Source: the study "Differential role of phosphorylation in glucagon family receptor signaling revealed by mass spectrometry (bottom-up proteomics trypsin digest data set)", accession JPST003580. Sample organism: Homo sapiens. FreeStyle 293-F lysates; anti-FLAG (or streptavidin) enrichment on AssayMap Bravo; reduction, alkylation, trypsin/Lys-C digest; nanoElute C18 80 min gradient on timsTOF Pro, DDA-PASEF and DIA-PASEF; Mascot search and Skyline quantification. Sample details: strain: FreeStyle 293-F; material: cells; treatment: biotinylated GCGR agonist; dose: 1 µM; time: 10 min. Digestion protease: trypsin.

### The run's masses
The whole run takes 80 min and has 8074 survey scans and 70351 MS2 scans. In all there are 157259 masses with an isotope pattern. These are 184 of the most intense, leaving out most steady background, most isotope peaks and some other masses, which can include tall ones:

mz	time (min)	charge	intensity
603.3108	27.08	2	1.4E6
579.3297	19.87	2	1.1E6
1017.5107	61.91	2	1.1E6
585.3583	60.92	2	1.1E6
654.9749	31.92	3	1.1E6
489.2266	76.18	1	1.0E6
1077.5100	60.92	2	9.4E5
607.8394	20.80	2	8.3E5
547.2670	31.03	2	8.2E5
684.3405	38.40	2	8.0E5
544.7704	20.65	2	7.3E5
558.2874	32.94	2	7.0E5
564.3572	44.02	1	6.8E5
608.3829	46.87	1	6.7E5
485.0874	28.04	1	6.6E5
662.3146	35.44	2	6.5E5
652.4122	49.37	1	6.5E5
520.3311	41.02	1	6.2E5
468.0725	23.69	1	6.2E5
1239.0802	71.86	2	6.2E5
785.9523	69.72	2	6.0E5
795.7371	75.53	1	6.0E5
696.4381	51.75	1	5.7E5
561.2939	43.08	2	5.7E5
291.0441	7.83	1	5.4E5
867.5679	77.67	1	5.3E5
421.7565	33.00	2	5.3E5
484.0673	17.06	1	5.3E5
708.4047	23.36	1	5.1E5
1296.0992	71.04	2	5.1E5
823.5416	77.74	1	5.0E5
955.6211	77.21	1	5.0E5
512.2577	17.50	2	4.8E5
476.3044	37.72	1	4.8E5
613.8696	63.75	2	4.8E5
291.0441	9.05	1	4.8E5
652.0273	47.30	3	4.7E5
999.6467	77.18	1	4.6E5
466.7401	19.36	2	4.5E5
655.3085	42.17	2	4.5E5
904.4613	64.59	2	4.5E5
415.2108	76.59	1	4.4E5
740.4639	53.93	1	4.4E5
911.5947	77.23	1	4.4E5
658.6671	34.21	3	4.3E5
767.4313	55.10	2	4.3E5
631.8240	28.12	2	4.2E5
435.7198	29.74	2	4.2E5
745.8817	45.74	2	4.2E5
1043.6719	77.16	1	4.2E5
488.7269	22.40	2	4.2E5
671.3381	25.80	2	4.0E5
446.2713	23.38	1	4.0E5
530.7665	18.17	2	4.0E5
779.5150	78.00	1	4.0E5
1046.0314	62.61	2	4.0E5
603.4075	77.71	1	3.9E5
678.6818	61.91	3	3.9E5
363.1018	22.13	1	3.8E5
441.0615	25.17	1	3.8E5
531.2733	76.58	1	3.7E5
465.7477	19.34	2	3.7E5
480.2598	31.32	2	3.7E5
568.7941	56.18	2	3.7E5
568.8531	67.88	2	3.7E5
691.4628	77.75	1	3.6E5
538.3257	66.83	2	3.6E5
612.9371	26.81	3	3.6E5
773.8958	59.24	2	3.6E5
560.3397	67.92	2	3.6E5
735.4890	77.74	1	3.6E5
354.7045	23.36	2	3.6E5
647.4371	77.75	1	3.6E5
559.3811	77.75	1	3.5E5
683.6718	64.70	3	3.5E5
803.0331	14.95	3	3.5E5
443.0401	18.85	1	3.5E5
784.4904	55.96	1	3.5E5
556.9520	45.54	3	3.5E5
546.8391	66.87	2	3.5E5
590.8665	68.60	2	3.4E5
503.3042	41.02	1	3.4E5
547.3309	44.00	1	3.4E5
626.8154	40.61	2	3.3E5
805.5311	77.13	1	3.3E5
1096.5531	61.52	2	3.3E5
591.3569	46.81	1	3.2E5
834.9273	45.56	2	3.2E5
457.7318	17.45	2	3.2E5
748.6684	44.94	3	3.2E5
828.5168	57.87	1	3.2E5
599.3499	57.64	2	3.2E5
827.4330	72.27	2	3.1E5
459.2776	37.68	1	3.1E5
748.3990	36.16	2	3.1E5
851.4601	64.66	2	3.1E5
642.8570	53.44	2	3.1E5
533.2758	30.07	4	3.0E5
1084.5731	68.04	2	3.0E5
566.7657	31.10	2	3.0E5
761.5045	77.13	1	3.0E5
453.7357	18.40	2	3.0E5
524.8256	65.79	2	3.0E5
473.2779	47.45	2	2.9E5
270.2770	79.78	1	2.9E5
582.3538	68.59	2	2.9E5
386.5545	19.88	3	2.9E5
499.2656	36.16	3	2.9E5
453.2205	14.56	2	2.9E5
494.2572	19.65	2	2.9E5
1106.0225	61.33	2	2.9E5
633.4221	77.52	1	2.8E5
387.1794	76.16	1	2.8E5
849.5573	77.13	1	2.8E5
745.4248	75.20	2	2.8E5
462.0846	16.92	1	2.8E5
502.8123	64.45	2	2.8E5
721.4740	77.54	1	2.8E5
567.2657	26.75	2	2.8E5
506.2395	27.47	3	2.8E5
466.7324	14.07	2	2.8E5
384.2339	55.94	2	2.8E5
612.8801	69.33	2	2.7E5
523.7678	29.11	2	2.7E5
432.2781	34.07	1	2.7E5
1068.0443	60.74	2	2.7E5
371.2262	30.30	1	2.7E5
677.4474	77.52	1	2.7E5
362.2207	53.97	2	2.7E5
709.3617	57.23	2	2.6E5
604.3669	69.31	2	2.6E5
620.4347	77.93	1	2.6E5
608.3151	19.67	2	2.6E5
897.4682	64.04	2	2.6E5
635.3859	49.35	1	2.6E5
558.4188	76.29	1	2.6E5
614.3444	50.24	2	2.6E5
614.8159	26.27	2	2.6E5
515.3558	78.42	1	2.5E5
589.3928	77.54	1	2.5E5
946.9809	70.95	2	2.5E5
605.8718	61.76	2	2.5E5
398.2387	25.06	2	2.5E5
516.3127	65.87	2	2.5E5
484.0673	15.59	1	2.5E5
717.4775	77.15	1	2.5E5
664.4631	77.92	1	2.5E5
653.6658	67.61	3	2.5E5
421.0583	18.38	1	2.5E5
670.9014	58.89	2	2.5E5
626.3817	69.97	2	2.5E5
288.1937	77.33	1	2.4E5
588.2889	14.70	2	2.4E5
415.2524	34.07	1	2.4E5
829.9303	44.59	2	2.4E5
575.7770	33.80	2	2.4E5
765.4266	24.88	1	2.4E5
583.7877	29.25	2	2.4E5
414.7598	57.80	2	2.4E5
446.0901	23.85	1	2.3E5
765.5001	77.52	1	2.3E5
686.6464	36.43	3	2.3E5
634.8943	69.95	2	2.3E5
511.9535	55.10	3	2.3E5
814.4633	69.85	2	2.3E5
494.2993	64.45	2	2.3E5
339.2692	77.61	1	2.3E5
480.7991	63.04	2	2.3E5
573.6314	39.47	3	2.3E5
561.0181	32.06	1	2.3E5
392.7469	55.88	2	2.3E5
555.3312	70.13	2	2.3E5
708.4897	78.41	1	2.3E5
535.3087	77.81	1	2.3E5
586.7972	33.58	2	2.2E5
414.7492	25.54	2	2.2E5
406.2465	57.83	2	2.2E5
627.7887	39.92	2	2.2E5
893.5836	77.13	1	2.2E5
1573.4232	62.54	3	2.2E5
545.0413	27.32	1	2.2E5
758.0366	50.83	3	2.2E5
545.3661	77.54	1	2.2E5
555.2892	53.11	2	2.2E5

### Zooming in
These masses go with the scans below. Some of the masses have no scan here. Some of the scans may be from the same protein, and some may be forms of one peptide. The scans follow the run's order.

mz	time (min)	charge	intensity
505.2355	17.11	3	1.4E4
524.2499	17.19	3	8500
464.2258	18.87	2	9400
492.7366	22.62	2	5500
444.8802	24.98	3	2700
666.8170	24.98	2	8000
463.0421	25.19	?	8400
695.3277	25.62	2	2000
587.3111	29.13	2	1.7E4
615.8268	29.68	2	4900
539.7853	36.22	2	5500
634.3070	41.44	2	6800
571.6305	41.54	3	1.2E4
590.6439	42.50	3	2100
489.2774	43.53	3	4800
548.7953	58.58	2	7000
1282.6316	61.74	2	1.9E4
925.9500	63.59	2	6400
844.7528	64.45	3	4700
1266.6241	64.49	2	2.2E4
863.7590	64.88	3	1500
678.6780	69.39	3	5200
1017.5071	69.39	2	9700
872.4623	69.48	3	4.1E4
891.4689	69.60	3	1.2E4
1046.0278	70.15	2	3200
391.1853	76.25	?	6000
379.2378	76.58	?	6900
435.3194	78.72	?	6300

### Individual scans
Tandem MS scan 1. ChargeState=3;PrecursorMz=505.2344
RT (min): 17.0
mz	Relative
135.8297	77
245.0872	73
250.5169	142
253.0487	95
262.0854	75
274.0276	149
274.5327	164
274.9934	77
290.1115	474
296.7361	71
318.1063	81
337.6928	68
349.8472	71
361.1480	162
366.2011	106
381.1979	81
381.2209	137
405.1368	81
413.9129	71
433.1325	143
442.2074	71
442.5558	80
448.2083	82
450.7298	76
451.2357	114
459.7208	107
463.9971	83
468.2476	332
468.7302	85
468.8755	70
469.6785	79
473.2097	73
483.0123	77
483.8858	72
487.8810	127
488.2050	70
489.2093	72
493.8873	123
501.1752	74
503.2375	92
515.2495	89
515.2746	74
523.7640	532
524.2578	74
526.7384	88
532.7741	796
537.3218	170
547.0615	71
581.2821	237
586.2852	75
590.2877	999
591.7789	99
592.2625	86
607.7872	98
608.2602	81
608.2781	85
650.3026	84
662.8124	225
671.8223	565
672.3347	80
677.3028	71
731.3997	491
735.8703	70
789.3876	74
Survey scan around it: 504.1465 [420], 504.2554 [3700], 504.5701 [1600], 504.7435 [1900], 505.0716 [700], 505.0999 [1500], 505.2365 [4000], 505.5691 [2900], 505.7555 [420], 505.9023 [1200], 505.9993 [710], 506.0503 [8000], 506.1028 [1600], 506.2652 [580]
Assignments: b3-NH3 at 318.1063, y5(2+) at 337.6928, y6(2+) at 366.2011, y3 at 381.2209, b4-NH3 at 433.1325, y11(3+) at 448.2083, y8(2+) at 468.2476, y9-H2O(2+) at 523.7640, y9-NH3(2+) at 524.2578, y9(2+) at 532.7741, y4 at 537.3218, y10-H2O(2+) at 581.2821, y10(2+) at 590.2877, y11-H2O(2+) at 662.8124, y6 at 731.3997
Top hit: GNYDEGFGHRPHK - high, 99%
From: LIM domain and actin-binding protein 1 (LIMA1, Q9UHB6)

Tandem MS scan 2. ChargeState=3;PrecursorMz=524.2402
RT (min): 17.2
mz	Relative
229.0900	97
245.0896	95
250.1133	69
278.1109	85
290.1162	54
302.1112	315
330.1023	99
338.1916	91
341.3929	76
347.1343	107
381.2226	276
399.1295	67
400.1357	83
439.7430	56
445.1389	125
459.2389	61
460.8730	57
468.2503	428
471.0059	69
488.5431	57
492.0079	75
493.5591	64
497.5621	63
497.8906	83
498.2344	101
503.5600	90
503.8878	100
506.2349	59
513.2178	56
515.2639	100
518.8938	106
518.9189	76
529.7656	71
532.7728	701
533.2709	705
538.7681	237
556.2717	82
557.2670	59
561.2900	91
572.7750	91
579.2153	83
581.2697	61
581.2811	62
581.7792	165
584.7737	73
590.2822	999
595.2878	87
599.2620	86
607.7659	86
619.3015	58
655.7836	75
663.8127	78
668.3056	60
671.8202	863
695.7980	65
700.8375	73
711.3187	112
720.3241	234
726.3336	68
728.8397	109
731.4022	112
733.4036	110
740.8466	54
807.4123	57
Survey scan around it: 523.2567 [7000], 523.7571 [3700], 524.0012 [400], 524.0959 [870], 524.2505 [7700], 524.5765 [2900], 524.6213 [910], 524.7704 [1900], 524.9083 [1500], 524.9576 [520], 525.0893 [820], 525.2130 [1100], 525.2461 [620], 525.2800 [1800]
Assignments: no assignments
Top hit: no reliable match

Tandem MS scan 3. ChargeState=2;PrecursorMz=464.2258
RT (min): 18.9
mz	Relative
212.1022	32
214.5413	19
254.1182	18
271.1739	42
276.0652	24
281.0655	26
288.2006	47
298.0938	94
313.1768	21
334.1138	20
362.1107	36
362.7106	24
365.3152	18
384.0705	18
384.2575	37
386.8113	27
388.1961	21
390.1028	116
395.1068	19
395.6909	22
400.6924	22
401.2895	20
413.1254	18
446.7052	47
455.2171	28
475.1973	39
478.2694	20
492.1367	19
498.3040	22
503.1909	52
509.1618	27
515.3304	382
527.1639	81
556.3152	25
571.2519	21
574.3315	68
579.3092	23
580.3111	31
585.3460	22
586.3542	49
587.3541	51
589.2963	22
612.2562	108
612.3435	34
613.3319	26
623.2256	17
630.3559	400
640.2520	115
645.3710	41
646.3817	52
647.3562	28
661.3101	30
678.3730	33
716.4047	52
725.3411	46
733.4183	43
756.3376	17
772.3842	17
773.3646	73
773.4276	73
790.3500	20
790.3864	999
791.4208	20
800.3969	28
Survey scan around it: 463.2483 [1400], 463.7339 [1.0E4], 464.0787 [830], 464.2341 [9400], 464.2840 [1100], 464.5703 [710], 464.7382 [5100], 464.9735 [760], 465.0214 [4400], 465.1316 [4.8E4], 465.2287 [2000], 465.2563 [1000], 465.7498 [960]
Assignments: y2-NH3 at 271.1739, int C[Carbamidomethyl]D at 276.0652, y2 at 288.2006, b2 at 298.0938, y3-NH3 at 384.2575, b3-H2O at 395.1068, y6(2+) at 395.6909, y3 at 401.2895, b3 at 413.1254, parent-H2O(2+) at 455.2171, y4-NH3 at 498.3040, int C[Carbamidomethyl]DNL at 503.1909, b4-H2O at 509.1618, y4 at 515.3304, b4 at 527.1639, a5 at 612.2562, y5-H2O at 612.3435, y5-NH3 at 613.3319, b5-NH3 at 623.2256, y5 at 630.3559, b5 at 640.2520, y6-H2O at 772.3842, y6-NH3 at 773.3646, y6 at 790.3864
Top hit: HC[Carbamidomethyl]DNLLR - high, 99%
From: Acylglycerol kinase, mitochondrial (AGK, Q53H12)

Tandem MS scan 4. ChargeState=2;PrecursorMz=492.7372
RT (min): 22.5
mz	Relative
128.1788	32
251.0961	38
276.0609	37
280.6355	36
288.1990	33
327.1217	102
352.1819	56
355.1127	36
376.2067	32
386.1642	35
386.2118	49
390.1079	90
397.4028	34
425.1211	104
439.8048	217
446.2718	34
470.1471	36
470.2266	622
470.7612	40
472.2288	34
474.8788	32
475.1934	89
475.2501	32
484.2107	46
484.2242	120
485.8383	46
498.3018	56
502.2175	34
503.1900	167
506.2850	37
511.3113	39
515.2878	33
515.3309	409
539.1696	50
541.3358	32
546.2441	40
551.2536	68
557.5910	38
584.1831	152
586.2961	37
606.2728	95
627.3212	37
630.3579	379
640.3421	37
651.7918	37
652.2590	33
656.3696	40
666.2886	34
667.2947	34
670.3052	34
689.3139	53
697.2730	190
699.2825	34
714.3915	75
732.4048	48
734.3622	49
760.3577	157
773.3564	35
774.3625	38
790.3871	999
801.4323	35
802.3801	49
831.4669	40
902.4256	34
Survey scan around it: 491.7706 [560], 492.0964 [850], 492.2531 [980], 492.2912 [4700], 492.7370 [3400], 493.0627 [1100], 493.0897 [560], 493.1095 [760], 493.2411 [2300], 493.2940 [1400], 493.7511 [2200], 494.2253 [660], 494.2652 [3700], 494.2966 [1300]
Compared with scan 3, this peptide measures about 57.02 Da heavier. The peaks in common include scan 3's y2, y4, y5 and y6. Moved by the same mass: that scan's b2 to 355.1127, b3 to 470.1471, b4 to 584.1831, b5 to 697.2730.
Assignments: y2 at 288.1990, a2 at 327.1217, b2 at 355.1127, int C[Carbamidomethyl]DN at 390.1079, b3 at 470.1471, parent-NH3(2+) at 484.2242, y4-NH3 at 498.3018, int C[Carbamidomethyl]DNL at 503.1900, y4 at 515.3309, b4 at 584.1831, y5 at 630.3579, b5 at 697.2730, y6-NH3 at 773.3564, y6 at 790.3871
Top hit: [Carbamidomethyl]-HC[Carbamidomethyl]DNLLR - medium, 75%; else H[Carbamidomethyl]C[Carbamidomethyl]DNLLR - very low, 10%
Positional isomers that this scan does not fully resolve.
From: Acylglycerol kinase, mitochondrial (AGK, Q53H12)

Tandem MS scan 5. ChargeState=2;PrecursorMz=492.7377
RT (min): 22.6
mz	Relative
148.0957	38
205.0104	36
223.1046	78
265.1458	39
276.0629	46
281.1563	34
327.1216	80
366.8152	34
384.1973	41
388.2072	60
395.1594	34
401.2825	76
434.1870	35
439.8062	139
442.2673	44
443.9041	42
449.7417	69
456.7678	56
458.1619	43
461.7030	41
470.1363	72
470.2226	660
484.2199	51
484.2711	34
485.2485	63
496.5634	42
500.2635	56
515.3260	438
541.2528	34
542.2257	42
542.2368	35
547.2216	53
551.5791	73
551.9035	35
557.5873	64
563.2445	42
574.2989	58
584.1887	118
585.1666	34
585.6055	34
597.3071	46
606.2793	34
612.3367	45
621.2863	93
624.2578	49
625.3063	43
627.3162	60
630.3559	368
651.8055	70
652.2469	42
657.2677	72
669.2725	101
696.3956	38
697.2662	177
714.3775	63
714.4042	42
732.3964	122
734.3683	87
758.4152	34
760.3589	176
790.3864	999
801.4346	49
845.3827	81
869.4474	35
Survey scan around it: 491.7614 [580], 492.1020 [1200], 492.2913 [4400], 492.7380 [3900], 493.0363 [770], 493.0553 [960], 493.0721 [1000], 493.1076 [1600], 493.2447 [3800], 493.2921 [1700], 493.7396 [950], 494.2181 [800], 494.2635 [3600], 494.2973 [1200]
Compared with scan 3, this peptide measures about 57.02 Da heavier. The peaks in common include scan 3's y3, y4, y5 and y6. Moved by the same mass: that scan's b4 to 584.1887, b5 to 697.2662.
Assignments: int C[Carbamidomethyl]D at 276.0629, a2 at 327.1216, y3 at 401.2825, b3 at 470.1363, parent-NH3(2+) at 484.2199, y4 at 515.3260, b4 at 584.1887, y5-H2O at 612.3367, y5 at 630.3559, a5 at 669.2725, b5 at 697.2662, y6 at 790.3864
Top hit: [Carbamidomethyl]-HC[Carbamidomethyl]DNLLR - low, 60%; else H[Carbamidomethyl]C[Carbamidomethyl]DNLLR - very low, 30%
Positional isomers that this scan does not fully resolve.
From: Acylglycerol kinase, mitochondrial (AGK, Q53H12)

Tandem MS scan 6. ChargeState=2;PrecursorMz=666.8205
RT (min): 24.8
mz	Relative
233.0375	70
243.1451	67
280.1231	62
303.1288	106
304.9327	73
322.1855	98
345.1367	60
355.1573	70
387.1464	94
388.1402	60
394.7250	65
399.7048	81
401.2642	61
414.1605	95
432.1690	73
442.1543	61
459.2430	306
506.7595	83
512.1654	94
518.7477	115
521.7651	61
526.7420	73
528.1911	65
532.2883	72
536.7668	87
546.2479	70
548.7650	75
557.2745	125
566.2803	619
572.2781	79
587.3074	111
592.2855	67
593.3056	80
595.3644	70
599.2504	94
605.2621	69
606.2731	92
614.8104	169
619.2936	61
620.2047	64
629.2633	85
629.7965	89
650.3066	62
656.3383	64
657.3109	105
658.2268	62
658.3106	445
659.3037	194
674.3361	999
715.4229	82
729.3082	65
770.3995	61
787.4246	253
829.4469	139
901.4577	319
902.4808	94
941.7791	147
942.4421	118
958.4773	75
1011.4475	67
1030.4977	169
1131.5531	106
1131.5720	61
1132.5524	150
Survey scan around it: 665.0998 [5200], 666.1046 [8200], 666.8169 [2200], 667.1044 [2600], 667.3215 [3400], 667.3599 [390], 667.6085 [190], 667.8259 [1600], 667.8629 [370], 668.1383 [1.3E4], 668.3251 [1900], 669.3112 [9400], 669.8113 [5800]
Assignments: b3 at 303.1288, y2 at 322.1855, b4-H2O at 414.1605, b4 at 432.1690, y3 at 459.2430, y8-H2O(2+) at 506.7595, y9-H2O(2+) at 557.2745, y9(2+) at 566.2803, y4 at 587.3074, y5-H2O at 656.3383, y5-NH3 at 657.3109, parent-NH3(2+) at 658.3106, b6 at 659.3037, y5 at 674.3361, b7-NH3 at 729.3082, y6-NH3 at 770.3995, y6 at 787.4246, y7 at 901.4577, b9 at 1011.4475, y8 at 1030.4977, y9 at 1131.5531
Top hit: SNTENLSQHFR - high, 99%
From: LIM domain and actin-binding protein 1 (LIMA1, Q9UHB6)

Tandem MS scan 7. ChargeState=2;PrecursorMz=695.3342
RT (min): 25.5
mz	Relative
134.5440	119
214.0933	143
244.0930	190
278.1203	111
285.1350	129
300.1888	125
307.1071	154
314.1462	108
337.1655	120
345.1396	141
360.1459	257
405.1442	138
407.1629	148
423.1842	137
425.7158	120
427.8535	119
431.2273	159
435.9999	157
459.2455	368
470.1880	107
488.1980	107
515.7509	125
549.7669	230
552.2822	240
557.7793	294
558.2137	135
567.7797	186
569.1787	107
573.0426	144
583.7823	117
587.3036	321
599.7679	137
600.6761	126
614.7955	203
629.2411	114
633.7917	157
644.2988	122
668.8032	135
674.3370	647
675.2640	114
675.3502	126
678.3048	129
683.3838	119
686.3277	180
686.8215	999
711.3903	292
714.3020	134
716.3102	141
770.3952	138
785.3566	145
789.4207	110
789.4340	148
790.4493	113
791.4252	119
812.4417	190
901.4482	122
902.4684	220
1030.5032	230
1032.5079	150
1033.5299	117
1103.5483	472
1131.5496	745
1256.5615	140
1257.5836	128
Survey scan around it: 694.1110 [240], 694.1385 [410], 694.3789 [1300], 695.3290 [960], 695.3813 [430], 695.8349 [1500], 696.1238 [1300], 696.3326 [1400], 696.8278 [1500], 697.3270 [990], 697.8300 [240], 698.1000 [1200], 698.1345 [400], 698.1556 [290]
Assignments: int NTE at 345.1396, b3 at 360.1459, y3 at 459.2455, y8(2+) at 515.7509, y4 at 587.3036, b10-NH3(2+) at 599.7679, y10-NH3(2+) at 614.7955, y5 at 674.3370, parent-H2O(2+) at 686.3277, parent-NH3(2+) at 686.8215, b6 at 716.3102, y6-NH3 at 770.3952, b7-H2O at 785.3566, y7 at 901.4482, y8 at 1030.5032, y9 at 1131.5496
Top hit: [Carbamidomethyl]-SNTENLSQHFR - low, 40%; else another sequence or form - low, 60%
From: LIM domain and actin-binding protein 1 (LIMA1, Q9UHB6), if the peptide is right

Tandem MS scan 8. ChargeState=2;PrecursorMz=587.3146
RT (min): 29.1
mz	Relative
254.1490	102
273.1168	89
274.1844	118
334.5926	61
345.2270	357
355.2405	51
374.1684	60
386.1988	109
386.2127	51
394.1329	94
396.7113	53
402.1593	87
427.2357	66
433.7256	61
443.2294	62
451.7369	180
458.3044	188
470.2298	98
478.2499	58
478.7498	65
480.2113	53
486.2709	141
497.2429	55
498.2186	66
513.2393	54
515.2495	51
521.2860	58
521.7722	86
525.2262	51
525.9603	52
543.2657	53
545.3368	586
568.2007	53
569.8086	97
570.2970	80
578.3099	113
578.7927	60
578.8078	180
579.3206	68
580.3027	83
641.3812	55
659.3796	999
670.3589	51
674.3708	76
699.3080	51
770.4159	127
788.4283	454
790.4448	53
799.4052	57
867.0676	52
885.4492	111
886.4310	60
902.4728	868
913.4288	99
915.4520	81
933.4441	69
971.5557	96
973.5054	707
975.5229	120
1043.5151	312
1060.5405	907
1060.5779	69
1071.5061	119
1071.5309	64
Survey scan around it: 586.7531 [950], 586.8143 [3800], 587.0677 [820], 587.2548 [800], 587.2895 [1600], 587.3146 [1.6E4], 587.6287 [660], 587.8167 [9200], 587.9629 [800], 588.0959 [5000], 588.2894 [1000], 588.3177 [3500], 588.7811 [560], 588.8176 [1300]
Assignments: b3-H2O at 254.1490, int SAN at 273.1168, y2 at 274.1844, y3 at 345.2270, b4 at 386.1988, int SANE at 402.1593, y8-NH3(2+) at 443.2294, y8(2+) at 451.7369, y4 at 458.3044, y9-H2O(2+) at 478.2499, y9-NH3(2+) at 478.7498, b5-H2O at 497.2429, b5-NH3 at 498.2186, b5 at 515.2495, y10-H2O(2+) at 521.7722, y5 at 545.3368, parent-H2O(2+) at 578.3099, parent-NH3(2+) at 578.8078, y6-H2O at 641.3812, y6 at 659.3796, b7-NH3 at 699.3080, y7-H2O at 770.4159, y7 at 788.4283, y8-NH3 at 885.4492, y8 at 902.4728, y9 at 973.5054, y10-NH3 at 1043.5151, y10 at 1060.5405
Top hit: ISANENSLAVR - high, 99%
From: LIM domain and actin-binding protein 1 (LIMA1, Q9UHB6)

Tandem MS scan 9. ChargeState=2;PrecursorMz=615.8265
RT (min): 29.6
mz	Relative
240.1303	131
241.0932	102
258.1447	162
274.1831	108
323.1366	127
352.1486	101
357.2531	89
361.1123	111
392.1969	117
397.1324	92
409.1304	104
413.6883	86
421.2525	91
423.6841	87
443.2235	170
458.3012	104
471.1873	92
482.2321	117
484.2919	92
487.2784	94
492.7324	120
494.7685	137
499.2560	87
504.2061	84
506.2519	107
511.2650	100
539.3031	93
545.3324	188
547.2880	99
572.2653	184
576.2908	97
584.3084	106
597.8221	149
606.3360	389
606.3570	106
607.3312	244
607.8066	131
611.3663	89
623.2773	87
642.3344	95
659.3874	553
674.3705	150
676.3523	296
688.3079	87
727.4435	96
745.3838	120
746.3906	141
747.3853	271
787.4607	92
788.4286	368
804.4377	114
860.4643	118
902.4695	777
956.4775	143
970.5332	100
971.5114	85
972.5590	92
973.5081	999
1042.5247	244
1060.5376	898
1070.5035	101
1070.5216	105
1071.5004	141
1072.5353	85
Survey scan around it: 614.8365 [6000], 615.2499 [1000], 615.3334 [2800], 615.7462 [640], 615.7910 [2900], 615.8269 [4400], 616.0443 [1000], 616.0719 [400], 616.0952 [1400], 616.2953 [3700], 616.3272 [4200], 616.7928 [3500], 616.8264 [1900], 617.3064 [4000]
Relative to scan 8, this peptide measures about 57.02 Da heavier. Recurring here: that scan's y2, y4, y5, y6, y7, y8, y9 and y10. Moved by the same mass: that scan's b4 to 443.2235, b5 to 572.2653.
Assignments: b2-H2O at 240.1303, b2 at 258.1447, y2 at 274.1831, b4 at 443.2235, y4 at 458.3012, y5 at 545.3324, b5 at 572.2653, y6 at 659.3874, y7 at 788.4286, y8 at 902.4695, y9-NH3 at 956.4775, y9 at 973.5081, y10-H2O at 1042.5247, y10 at 1060.5376
Top hit: [Carbamidomethyl]-ISANENSLAVR - fairly high, 90%
From: LIM domain and actin-binding protein 1 (LIMA1, Q9UHB6)

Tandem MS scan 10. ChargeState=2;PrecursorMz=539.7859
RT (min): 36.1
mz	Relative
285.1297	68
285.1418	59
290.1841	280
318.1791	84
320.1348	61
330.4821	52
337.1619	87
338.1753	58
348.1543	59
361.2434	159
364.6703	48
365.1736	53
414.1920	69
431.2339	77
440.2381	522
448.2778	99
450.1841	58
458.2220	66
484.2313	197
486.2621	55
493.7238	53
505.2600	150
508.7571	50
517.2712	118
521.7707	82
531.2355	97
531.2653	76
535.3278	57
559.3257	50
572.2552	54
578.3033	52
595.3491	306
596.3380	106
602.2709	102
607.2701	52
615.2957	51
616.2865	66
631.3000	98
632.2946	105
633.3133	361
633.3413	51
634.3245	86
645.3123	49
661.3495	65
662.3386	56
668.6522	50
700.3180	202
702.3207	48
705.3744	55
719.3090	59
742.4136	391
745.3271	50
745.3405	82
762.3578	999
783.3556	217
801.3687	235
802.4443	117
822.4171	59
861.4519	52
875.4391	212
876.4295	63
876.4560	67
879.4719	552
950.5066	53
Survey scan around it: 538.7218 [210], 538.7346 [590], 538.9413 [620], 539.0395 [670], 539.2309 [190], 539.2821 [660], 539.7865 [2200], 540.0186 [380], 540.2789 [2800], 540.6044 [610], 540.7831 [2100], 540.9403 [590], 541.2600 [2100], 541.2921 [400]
Assignments: b3 at 337.1619, y3 at 361.2434, y7-H2O(2+) at 431.2339, y7(2+) at 440.2381, y4 at 448.2778, b4 at 484.2313, y5 at 595.3491, b5 at 631.3000, b6-H2O at 700.3180, y6 at 742.4136, b7-H2O at 801.3687, y7-H2O at 861.4519, y7 at 879.4719, y8 at 950.5066
Top hit: [Carbamidomethyl]-AAHFFSTLK - medium, 80%; else another sequence or form - very low, 20%
From: Acylglycerol kinase, mitochondrial (AGK, Q53H12), if the peptide is right

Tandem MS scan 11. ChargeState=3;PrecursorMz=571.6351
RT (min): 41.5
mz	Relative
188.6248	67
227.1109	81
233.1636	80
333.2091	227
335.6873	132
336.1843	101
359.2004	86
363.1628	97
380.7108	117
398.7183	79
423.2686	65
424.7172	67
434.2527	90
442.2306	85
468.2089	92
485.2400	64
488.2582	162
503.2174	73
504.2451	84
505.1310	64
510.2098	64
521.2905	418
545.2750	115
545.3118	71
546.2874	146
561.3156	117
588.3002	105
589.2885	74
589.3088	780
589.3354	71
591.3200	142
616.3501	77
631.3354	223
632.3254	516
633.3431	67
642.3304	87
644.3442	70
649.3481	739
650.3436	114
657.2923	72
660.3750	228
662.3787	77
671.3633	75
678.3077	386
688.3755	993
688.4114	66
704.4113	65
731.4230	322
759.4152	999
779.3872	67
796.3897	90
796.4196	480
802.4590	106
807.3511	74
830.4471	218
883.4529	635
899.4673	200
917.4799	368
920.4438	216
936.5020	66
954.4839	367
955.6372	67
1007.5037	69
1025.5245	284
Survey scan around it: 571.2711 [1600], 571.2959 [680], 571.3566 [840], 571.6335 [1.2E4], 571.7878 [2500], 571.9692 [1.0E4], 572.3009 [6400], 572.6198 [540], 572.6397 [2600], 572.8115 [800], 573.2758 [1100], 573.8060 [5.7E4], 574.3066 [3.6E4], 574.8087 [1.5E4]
Assignments: b2-NH3 at 227.1109, y3 at 333.2091, b6-H2O(2+) at 335.6873, b6-NH3(2+) at 336.1843, int SFQ at 363.1628, y7(2+) at 398.7183, y4 at 434.2527, y8(2+) at 442.2306, b4 at 488.2582, y5 at 521.2905, a5 at 561.3156, b11-NH3(2+) at 588.3002, b5 at 589.3088, y6-H2O at 631.3354, y6-NH3 at 632.3254, y6 at 649.3481, b6 at 688.3755, b7 at 759.4152, y7-NH3 at 779.3872, y7 at 796.4196, a8 at 802.4590, b8 at 830.4471, y8 at 883.4529, b9-H2O at 899.4673, b9 at 917.4799, y9 at 954.4839, y10-H2O at 1007.5037, y10 at 1025.5245
Top hit: SRPFTVAASFQSTSVK - high, 99%
From: LIM domain and actin-binding protein 1 (LIMA1, Q9UHB6)

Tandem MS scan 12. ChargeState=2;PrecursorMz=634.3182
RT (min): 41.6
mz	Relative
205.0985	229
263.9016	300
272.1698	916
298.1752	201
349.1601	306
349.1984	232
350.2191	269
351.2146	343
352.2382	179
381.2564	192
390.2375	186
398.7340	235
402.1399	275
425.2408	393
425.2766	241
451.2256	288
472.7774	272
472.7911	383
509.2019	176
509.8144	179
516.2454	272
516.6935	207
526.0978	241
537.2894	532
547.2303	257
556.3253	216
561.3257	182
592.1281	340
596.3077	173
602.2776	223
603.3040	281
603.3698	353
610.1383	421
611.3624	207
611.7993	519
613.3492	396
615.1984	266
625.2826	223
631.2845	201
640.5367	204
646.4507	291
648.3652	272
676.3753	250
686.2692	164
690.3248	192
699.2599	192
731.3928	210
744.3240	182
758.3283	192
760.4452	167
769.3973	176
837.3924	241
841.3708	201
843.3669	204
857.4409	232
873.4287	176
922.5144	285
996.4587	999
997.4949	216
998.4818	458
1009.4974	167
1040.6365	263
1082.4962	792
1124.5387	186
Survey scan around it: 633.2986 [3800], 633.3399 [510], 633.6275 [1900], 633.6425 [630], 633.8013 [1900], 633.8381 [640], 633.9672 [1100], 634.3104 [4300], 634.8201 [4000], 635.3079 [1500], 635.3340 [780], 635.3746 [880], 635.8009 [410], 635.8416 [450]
Assignments: y2 at 272.1698, y4 at 547.2303, b4-H2O at 556.3253, y6 at 841.3708, b7 at 996.4587, y8 at 1082.4962
Top hit: [Carbamidomethyl]-KLQFFC[Carbamidomethyl]DPR - low, 60%; else K[Carbamidomethyl]LQFFC[Carbamidomethyl]DPR - very low, 25%; else another sequence or form - very low, 15%
Positional isomers that this scan does not fully resolve.
From: Acylglycerol kinase, mitochondrial (AGK, Q53H12)

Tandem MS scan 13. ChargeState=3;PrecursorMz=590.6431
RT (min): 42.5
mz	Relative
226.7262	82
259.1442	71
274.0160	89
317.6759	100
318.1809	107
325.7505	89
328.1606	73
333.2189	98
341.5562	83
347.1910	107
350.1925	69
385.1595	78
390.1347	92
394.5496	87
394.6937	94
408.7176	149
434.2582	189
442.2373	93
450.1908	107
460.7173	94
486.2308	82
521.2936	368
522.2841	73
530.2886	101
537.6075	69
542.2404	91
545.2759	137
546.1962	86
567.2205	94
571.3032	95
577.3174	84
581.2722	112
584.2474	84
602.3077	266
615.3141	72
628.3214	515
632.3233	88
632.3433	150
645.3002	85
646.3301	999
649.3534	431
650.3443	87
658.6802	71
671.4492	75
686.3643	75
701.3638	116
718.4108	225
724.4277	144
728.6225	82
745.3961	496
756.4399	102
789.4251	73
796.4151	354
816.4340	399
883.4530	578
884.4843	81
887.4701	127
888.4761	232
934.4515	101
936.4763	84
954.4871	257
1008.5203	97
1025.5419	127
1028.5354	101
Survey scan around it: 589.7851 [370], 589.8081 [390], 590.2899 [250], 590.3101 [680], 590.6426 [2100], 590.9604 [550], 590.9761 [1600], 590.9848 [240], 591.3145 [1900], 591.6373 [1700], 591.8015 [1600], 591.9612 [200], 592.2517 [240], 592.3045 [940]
Compared with scan 11, the neutral mass is about 57.02 Da heavier. Recurring here: scan 11's y4, y5, y6, y7, y8, y8(2+), y9 and y10. Shifted by that mass: that scan's b4 to 545.2759, b5 to 646.3301, b6 to 745.3961, b7 to 816.4340, b8 to 887.4701.
Assignments: y3 at 333.2189, b7(2+) at 408.7176, y4 at 434.2582, y8(2+) at 442.2373, y5 at 521.2936, b4 at 545.2759, b5-H2O at 628.3214, y6-NH3 at 632.3233, b5 at 646.3301, y6 at 649.3534, b6 at 745.3961, y7 at 796.4151, b7 at 816.4340, y8 at 883.4530, b8 at 887.4701, y9-H2O at 936.4763, y9 at 954.4871, y10 at 1025.5419
Top hit: [Carbamidomethyl]-SRPFTVAASFQSTSVK - medium, 65%; else another sequence or form - very low, 35%
From: LIM domain and actin-binding protein 1 (LIMA1, Q9UHB6), if the peptide is right

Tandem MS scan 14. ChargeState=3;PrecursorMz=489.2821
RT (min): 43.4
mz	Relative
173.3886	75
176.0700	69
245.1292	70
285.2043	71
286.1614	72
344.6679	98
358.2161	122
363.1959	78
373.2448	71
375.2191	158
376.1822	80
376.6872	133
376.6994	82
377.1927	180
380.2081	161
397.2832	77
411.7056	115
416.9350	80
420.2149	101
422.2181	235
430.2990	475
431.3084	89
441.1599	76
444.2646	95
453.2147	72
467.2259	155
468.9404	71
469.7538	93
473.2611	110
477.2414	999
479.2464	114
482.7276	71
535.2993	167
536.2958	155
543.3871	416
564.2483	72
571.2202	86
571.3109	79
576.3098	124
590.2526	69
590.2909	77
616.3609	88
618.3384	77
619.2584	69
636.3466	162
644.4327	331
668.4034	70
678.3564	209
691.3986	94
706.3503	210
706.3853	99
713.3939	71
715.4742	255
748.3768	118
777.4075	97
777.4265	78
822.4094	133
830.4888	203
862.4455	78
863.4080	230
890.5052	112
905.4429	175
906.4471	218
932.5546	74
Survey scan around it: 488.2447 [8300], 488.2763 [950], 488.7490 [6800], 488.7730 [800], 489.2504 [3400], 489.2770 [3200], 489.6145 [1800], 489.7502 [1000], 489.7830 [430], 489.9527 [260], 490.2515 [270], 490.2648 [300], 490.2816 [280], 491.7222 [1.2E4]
Assignments: int LAIV at 397.2832, b7(2+) at 411.7056, b3 at 422.2181, y4 at 430.2990, int HITD at 467.2259, b4 at 535.2993, y5 at 543.3871, b5-H2O at 618.3384, b5 at 636.3466, y6 at 644.4327, y7 at 715.4742, b7 at 822.4094, y8 at 830.4888, b8-H2O at 905.4429, b8-NH3 at 906.4471
Top hit: [Carbamidomethyl]-VQHITDATLAIVK - low, 40%; else VQH[Carbamidomethyl]ITDATLAIVK - very low, 30%; else another sequence or form - very low, 30%
Positional isomers that this scan does not fully resolve.
From: Acylglycerol kinase, mitochondrial (AGK, Q53H12), if the peptide is right

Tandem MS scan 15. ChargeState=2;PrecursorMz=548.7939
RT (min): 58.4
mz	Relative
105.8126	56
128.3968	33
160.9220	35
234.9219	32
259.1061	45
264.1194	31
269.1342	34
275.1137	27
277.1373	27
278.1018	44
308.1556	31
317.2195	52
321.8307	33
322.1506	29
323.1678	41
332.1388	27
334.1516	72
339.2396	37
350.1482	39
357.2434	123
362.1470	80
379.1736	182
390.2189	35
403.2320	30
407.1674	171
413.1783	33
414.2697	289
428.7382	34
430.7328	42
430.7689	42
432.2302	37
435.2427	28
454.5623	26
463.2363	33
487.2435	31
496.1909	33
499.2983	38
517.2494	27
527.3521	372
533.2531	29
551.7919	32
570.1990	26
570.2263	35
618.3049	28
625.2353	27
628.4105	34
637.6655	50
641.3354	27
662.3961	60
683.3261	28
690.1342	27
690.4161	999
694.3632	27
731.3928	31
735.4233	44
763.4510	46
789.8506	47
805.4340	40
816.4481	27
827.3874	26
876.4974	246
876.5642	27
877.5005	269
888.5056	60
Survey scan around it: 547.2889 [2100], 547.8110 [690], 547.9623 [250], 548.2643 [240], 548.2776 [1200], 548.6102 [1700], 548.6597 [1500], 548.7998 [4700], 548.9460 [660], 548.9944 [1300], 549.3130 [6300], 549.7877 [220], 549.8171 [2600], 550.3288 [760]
Assignments: y3-H2O at 339.2396, int WY at 350.1482, y3 at 357.2434, a2 at 379.1736, b2 at 407.1674, y4 at 414.2697, y5 at 527.3521, b3 at 570.2263, b4 at 683.3261, y6 at 690.4161, y7 at 876.4974, y7 isotope at 877.5005
Top hit: [Carbamidomethyl]-YWYLGPLK - fairly high, 85%; else another sequence or form - very low, 15%
From: Acylglycerol kinase, mitochondrial (AGK, Q53H12)

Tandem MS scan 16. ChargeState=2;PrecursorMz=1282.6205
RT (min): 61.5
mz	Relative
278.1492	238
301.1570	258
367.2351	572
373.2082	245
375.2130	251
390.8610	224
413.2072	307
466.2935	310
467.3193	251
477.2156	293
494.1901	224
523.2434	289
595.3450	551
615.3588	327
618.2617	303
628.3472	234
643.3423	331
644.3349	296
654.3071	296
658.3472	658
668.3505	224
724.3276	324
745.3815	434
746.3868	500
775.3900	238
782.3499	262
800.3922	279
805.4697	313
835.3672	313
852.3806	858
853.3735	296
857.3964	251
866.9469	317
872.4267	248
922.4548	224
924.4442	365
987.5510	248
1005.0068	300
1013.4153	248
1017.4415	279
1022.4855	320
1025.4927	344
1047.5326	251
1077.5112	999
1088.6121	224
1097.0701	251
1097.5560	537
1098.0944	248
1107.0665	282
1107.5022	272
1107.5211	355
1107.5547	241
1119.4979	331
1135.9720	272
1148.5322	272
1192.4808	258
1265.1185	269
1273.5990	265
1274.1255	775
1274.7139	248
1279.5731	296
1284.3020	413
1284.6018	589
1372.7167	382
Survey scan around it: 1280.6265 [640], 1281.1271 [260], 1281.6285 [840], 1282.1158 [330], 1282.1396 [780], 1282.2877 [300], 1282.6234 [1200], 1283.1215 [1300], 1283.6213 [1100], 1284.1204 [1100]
Assignments: y5 at 658.3472, b6 at 724.3276, y6 at 745.3815, b7-NH3 at 835.3672, b7 at 852.3806, b9 at 1077.5112, parent-H2O(2+) at 1273.5990, parent-NH3(2+) at 1274.1255, y12 at 1372.7167
Top hit: LASYW[Dioxidation]AQPQDALSQEVSPEVWK - very low, 35%; else another sequence or form - medium, 65%
From: Acylglycerol kinase, mitochondrial (AGK, Q53H12), if the peptide is right

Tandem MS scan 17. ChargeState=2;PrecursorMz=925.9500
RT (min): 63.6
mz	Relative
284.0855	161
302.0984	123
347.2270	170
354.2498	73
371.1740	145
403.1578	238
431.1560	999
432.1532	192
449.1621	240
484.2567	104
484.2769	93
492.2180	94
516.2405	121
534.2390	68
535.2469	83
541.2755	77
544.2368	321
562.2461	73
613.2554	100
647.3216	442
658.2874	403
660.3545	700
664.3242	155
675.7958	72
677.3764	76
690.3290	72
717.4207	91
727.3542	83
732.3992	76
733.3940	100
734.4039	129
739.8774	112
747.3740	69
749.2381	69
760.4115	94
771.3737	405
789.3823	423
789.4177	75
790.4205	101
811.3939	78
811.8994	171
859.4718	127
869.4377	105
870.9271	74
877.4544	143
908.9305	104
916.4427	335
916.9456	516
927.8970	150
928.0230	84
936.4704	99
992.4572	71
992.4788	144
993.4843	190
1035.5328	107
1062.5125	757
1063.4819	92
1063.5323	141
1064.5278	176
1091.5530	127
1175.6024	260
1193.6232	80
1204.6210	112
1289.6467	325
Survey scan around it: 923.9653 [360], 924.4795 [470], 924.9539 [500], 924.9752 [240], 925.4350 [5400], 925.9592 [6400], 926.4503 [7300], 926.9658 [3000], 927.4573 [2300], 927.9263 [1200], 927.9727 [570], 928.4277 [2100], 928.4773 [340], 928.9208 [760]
Assignments: b2-H2O at 284.0855, b2 at 302.0984, y3 at 347.2270, b3-H2O at 431.1560, b3 at 449.1621, b4-H2O at 544.2368, b4 at 562.2461, b5-H2O at 658.2874, y6 at 660.3545, b6-H2O at 771.3737, b6 at 789.3823, parent-H2O(2+) at 916.9456, b8 at 1062.5125, y10 at 1175.6024, y11 at 1289.6467
Top hit: [Carbamidomethyl]-EDFLNIC[Carbamidomethyl]IEPDTISK - medium, 65%; else ED[Carbamidomethyl]FLNIC[Carbamidomethyl]IEPDTISK - very low, 5%; else E[Carbamidomethyl]DFLNIC[Carbamidomethyl]IEPDTISK - very low, 5%; else another sequence or form - very low, 25%
Positional isomers that this scan does not fully resolve.
From: Acylglycerol kinase, mitochondrial (AGK, Q53H12), if the peptide is right

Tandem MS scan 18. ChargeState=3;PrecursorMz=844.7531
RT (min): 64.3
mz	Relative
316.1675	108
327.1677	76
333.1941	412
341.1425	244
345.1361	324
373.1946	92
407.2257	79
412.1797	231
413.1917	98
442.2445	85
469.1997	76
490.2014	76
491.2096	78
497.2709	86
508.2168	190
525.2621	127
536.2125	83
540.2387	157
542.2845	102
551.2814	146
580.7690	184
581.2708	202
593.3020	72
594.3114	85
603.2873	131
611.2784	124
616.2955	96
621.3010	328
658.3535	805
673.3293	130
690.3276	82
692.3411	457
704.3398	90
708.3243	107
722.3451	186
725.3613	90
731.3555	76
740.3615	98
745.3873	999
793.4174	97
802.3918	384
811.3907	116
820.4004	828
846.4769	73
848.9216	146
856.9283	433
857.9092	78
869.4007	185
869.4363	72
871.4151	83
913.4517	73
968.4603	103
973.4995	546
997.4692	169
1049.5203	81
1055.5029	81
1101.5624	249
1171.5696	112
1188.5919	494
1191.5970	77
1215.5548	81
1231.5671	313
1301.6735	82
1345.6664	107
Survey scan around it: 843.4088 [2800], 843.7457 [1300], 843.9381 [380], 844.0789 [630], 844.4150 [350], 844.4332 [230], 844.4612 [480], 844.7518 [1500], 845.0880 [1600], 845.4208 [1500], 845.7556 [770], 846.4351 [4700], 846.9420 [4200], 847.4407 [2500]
Assignments: y2-NH3 at 316.1675, y2 at 333.1941, y6(2+) at 373.1946, int PQDA at 412.1797, int ASYW at 508.2168, y9-H2O(2+) at 542.2845, y9(2+) at 551.2814, b5-H2O at 603.2873, b5 at 621.3010, y5 at 658.3535, b6 at 692.3411, y6 at 745.3873, b7-H2O at 802.3918, b7 at 820.4004, y15(2+) at 856.9283, y8 at 973.4995, y18(2+) at 1049.5203, y9 at 1101.5624, y10-NH3 at 1171.5696, y10 at 1188.5919, b11 at 1231.5671, y11 at 1301.6735
Top hit: LASYWAQPQDALSQEVSPEVWK - high, 99%
From: Acylglycerol kinase, mitochondrial (AGK, Q53H12)

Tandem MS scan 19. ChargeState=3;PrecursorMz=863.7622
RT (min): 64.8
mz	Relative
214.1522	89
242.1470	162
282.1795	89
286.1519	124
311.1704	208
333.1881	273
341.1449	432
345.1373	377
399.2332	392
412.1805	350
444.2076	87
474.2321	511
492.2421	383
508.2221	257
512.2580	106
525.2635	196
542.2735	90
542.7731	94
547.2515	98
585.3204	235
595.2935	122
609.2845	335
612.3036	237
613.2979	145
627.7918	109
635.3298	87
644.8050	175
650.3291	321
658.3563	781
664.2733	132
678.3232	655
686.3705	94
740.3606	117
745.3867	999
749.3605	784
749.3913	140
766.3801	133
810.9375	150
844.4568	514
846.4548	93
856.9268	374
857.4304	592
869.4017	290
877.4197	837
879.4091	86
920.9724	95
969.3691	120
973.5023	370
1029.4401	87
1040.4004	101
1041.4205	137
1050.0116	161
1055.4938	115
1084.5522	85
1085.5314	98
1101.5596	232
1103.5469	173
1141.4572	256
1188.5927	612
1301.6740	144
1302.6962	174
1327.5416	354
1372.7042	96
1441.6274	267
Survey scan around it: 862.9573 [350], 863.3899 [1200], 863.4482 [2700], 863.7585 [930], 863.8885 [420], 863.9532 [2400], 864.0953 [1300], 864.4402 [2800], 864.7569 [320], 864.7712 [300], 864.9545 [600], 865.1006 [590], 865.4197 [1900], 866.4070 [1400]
Against scan 18, the neutral mass is about 57.03 Da heavier. The peaks in common include scan 18's y2, y5, y6, y8, y9, y10, y11 and y15(2+). Shifted by that mass: that scan's b5 to 678.3232, b6 to 749.3605, b7 to 877.4197.
Assignments: a2 at 214.1522, b2 at 242.1470, b3-H2O at 311.1704, y2 at 333.1881, int PQD at 341.1449, int SQE at 345.1373, int PQDA at 412.1805, int SQEV at 444.2076, b4-H2O at 474.2321, b4 at 492.2421, int ASYW at 508.2221, int PQDAL at 525.2635, y9-H2O(2+) at 542.2735, y9-NH3(2+) at 542.7731, a5 at 650.3291, y5 at 658.3563, b5 at 678.3232, y6 at 745.3867, b6 at 749.3605, y7 at 844.4568, y15(2+) at 856.9268, y15(2+) isotope at 857.4304, b7 at 877.4197, y8 at 973.5023, y9 at 1101.5596, y10 at 1188.5927, y11 at 1301.6740, y12 at 1372.7042
Top hit: [Carbamidomethyl]-LASYWAQPQDALSQEVSPEVWK - medium, 70%; else another sequence or form - very low, 30%
From: Acylglycerol kinase, mitochondrial (AGK, Q53H12), if the peptide is right

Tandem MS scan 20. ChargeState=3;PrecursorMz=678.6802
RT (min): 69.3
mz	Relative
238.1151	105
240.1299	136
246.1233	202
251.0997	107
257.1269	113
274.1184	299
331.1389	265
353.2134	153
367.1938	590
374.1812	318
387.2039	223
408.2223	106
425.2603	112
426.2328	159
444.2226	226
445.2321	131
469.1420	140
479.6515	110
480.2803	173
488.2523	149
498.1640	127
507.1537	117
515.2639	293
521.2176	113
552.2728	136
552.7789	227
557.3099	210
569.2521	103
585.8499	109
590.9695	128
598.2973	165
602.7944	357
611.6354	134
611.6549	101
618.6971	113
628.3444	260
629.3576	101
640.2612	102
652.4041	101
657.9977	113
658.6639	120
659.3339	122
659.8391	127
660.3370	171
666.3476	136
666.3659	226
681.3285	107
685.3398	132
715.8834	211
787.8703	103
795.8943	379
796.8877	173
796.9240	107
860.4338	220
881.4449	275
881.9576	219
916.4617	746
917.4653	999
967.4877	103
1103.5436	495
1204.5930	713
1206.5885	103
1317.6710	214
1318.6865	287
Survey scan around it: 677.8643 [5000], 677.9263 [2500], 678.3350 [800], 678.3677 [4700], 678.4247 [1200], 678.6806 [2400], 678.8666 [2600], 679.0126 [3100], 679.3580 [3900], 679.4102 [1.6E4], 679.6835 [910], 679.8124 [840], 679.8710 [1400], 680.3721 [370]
Assignments: y3 at 367.1938, int LC[Carbamidomethyl]L at 387.2039, b5-H2O at 426.2328, int GLC[Carbamidomethyl]L at 444.2226, y4 at 480.2803, int C[Carbamidomethyl]LLT at 488.2523, y9(2+) at 552.2728, y10(2+) at 602.7944, y11(2+) at 659.3339, y11(2+) isotope at 659.8391, y11(2+) 2nd isotope at 660.3370, y5 at 666.3659, y12(2+) at 715.8834, y13(2+) at 795.8943, y7 at 860.4338, y16(2+) at 916.4617, y8 at 917.4653, y9 at 1103.5436, y10 at 1204.5930, y11 at 1317.6710
Top hit: TTAGLC[Carbamidomethyl]LLTWGGHWLYGK - high, 99%
From: Acylglycerol kinase, mitochondrial (AGK, Q53H12)

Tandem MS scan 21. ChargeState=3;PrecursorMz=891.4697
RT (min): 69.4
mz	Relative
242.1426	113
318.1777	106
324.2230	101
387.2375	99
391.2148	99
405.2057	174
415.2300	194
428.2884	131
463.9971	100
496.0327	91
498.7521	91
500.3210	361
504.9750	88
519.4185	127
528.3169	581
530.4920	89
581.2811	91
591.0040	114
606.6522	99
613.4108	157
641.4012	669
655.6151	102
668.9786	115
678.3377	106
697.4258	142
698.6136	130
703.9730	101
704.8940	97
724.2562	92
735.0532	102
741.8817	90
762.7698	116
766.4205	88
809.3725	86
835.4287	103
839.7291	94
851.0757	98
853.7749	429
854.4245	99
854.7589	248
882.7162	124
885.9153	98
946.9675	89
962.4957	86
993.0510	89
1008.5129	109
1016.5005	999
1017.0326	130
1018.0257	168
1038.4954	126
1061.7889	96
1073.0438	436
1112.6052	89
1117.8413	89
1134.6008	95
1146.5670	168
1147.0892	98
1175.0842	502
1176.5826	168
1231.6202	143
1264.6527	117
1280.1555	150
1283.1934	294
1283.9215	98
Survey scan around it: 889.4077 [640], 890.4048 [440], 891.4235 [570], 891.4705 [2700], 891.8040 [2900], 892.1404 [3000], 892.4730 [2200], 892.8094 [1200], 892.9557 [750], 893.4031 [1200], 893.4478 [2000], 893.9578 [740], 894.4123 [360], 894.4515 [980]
Assignments: y3 at 318.1777, b3 at 324.2230, y4 at 405.2057, int PIGF at 415.2300, a5 at 500.3210, b5 at 528.3169, b6 at 641.4012, y7 at 809.3725, y24(3+) at 853.7749, y19(2+) at 1016.5005, y20(2+) at 1073.0438, b21(2+) at 1134.6008, y21(2+) at 1146.5670, y22(2+) at 1175.0842, y23(2+) at 1231.6202, y24(2+) at 1280.1555
Top hit: IPIGFIPLGETSSLSHTLFAE[Carbamidomethyl]SGNK - very low, 20%; else IPIGFIPLGETSSLSH[Carbamidomethyl]TLFAESGNK - very low, 15%; else another sequence or form - medium, 65%
Positional isomers that this scan does not fully resolve.
From: Acylglycerol kinase, mitochondrial (AGK, Q53H12), if the peptide is right

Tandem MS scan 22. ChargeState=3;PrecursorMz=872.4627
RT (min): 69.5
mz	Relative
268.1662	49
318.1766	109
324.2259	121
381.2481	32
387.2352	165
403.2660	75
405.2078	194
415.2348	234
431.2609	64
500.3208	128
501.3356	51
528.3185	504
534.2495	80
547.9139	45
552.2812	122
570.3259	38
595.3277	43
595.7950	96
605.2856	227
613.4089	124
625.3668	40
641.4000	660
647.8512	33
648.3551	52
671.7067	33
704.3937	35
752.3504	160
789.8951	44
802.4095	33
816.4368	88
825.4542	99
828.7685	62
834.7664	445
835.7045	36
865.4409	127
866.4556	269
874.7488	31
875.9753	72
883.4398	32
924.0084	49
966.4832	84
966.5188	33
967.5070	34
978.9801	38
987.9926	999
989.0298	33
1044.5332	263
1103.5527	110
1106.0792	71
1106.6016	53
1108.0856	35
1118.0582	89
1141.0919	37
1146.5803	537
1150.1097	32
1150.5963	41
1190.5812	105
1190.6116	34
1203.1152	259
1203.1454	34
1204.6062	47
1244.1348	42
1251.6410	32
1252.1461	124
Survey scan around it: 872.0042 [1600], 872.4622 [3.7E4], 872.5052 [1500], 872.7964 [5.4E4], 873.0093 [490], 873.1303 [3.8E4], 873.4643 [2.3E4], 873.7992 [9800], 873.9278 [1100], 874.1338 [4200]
Assignments: int PIG at 268.1662, y3 at 318.1766, b3 at 324.2259, b4 at 381.2481, y4 at 405.2078, int PIGF at 415.2348, int IGFI at 431.2609, a5 at 500.3208, b5 at 528.3185, y5 at 534.2495, y10(2+) at 552.2812, y11(2+) at 595.7950, y6 at 605.2856, a6 at 613.4089, int PIGFIP at 625.3668, b6 at 641.4000, y7 at 752.3504, y15(2+) at 789.8951, y23(3+) at 802.4095, b16-H2O(2+) at 816.4368, b16(2+) at 825.4542, y24(3+) at 834.7664, y8 at 865.4409, parent-H2O(3+) at 866.4556, b17(2+) at 875.9753, y9 at 966.4832, y19-H2O(2+) at 978.9801, y19(2+) at 987.9926, y20(2+) at 1044.5332, y10 at 1103.5527, b21(2+) at 1106.0792, y21(2+) at 1118.0582, y22(2+) at 1146.5803, y11 at 1190.5812, y23(2+) at 1203.1152, y24(2+) at 1251.6410
Top hit: IPIGFIPLGETSSLSHTLFAESGNK - high, 99%
From: Acylglycerol kinase, mitochondrial (AGK, Q53H12)

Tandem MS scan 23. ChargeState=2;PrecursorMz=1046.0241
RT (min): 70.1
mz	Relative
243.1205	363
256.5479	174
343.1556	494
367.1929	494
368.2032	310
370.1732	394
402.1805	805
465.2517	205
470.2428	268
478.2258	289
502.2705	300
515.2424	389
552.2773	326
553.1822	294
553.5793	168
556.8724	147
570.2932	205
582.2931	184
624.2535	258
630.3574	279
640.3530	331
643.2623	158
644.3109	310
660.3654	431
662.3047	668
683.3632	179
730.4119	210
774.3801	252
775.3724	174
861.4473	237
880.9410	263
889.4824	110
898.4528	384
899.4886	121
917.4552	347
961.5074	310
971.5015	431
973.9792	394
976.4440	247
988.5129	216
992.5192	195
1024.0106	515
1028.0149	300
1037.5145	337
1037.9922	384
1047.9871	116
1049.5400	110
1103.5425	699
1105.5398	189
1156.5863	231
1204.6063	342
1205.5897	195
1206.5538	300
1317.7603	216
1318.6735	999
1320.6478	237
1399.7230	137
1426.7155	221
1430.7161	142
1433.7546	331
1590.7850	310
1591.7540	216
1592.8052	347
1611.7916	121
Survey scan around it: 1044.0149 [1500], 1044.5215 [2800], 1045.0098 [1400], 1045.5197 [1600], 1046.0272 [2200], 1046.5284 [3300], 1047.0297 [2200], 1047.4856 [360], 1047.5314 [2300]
Assignments: no assignments
Top hit: unidentified

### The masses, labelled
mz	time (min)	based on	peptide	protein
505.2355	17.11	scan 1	GNYDEGFGHRPHK	LIMA1
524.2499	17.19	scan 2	unlabelled	-
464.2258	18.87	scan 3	HC[Carbamidomethyl]DNLLR	AGK
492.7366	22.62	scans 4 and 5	[Carbamidomethyl]-HC[Carbamidomethyl]DNLLR (site uncertain)	AGK
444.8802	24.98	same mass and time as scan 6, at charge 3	SNTENLSQHFR	LIMA1
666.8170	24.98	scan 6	SNTENLSQHFR	LIMA1
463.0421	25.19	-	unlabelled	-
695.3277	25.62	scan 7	[Carbamidomethyl]-SNTENLSQHFR (only a guess)	LIMA1, if the peptide is right
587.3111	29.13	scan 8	ISANENSLAVR	LIMA1
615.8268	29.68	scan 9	[Carbamidomethyl]-ISANENSLAVR	LIMA1
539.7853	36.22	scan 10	[Carbamidomethyl]-AAHFFSTLK (uncertain)	AGK, if the peptide is right
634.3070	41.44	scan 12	[Carbamidomethyl]-KLQFFC[Carbamidomethyl]DPR (site uncertain)	AGK
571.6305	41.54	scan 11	SRPFTVAASFQSTSVK	LIMA1
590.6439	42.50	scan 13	[Carbamidomethyl]-SRPFTVAASFQSTSVK (uncertain)	LIMA1, if the peptide is right
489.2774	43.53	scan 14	[Carbamidomethyl]-VQHITDATLAIVK (only a guess)	AGK, if the peptide is right
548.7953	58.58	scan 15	[Carbamidomethyl]-YWYLGPLK	AGK
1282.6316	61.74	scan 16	LASYW[Dioxidation]AQPQDALSQEVSPEVWK (only a guess)	AGK, if the peptide is right
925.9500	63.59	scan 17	[Carbamidomethyl]-EDFLNIC[Carbamidomethyl]IEPDTISK (uncertain)	AGK, if the peptide is right
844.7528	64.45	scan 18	LASYWAQPQDALSQEVSPEVWK	AGK
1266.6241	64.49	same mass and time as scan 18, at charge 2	LASYWAQPQDALSQEVSPEVWK	AGK
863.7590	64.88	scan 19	[Carbamidomethyl]-LASYWAQPQDALSQEVSPEVWK (uncertain)	AGK, if the peptide is right
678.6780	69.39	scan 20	TTAGLC[Carbamidomethyl]LLTWGGHWLYGK	AGK
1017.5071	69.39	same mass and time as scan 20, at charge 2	TTAGLC[Carbamidomethyl]LLTWGGHWLYGK	AGK
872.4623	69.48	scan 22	IPIGFIPLGETSSLSHTLFAESGNK	AGK
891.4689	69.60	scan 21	IPIGFIPLGETSSLSHTLFAE[Carbamidomethyl]SGNK (only a guess)	AGK, if the peptide is right
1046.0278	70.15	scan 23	unlabelled	-
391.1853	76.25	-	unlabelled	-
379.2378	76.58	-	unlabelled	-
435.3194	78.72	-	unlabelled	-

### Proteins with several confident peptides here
- Scans 1, 6, 8, 9 and 11: 4 peptides of LIM domain and actin-binding protein 1 (LIMA1, Q9UHB6). These scans cover residues 55-65, 325-335, 450-462 and 588-603 of its 759 residues. Scans 7 and 13 may belong here too.
- Scans 3, 4, 5, 12, 15, 18, 20 and 22: 6 peptides of Acylglycerol kinase, mitochondrial (AGK, Q53H12). These scans cover residues 15-39, 147-171, 224-231, 283-304 and 403-411 of its 422 residues. Scans 10, 14, 16, 17, 19 and 21 may belong here too.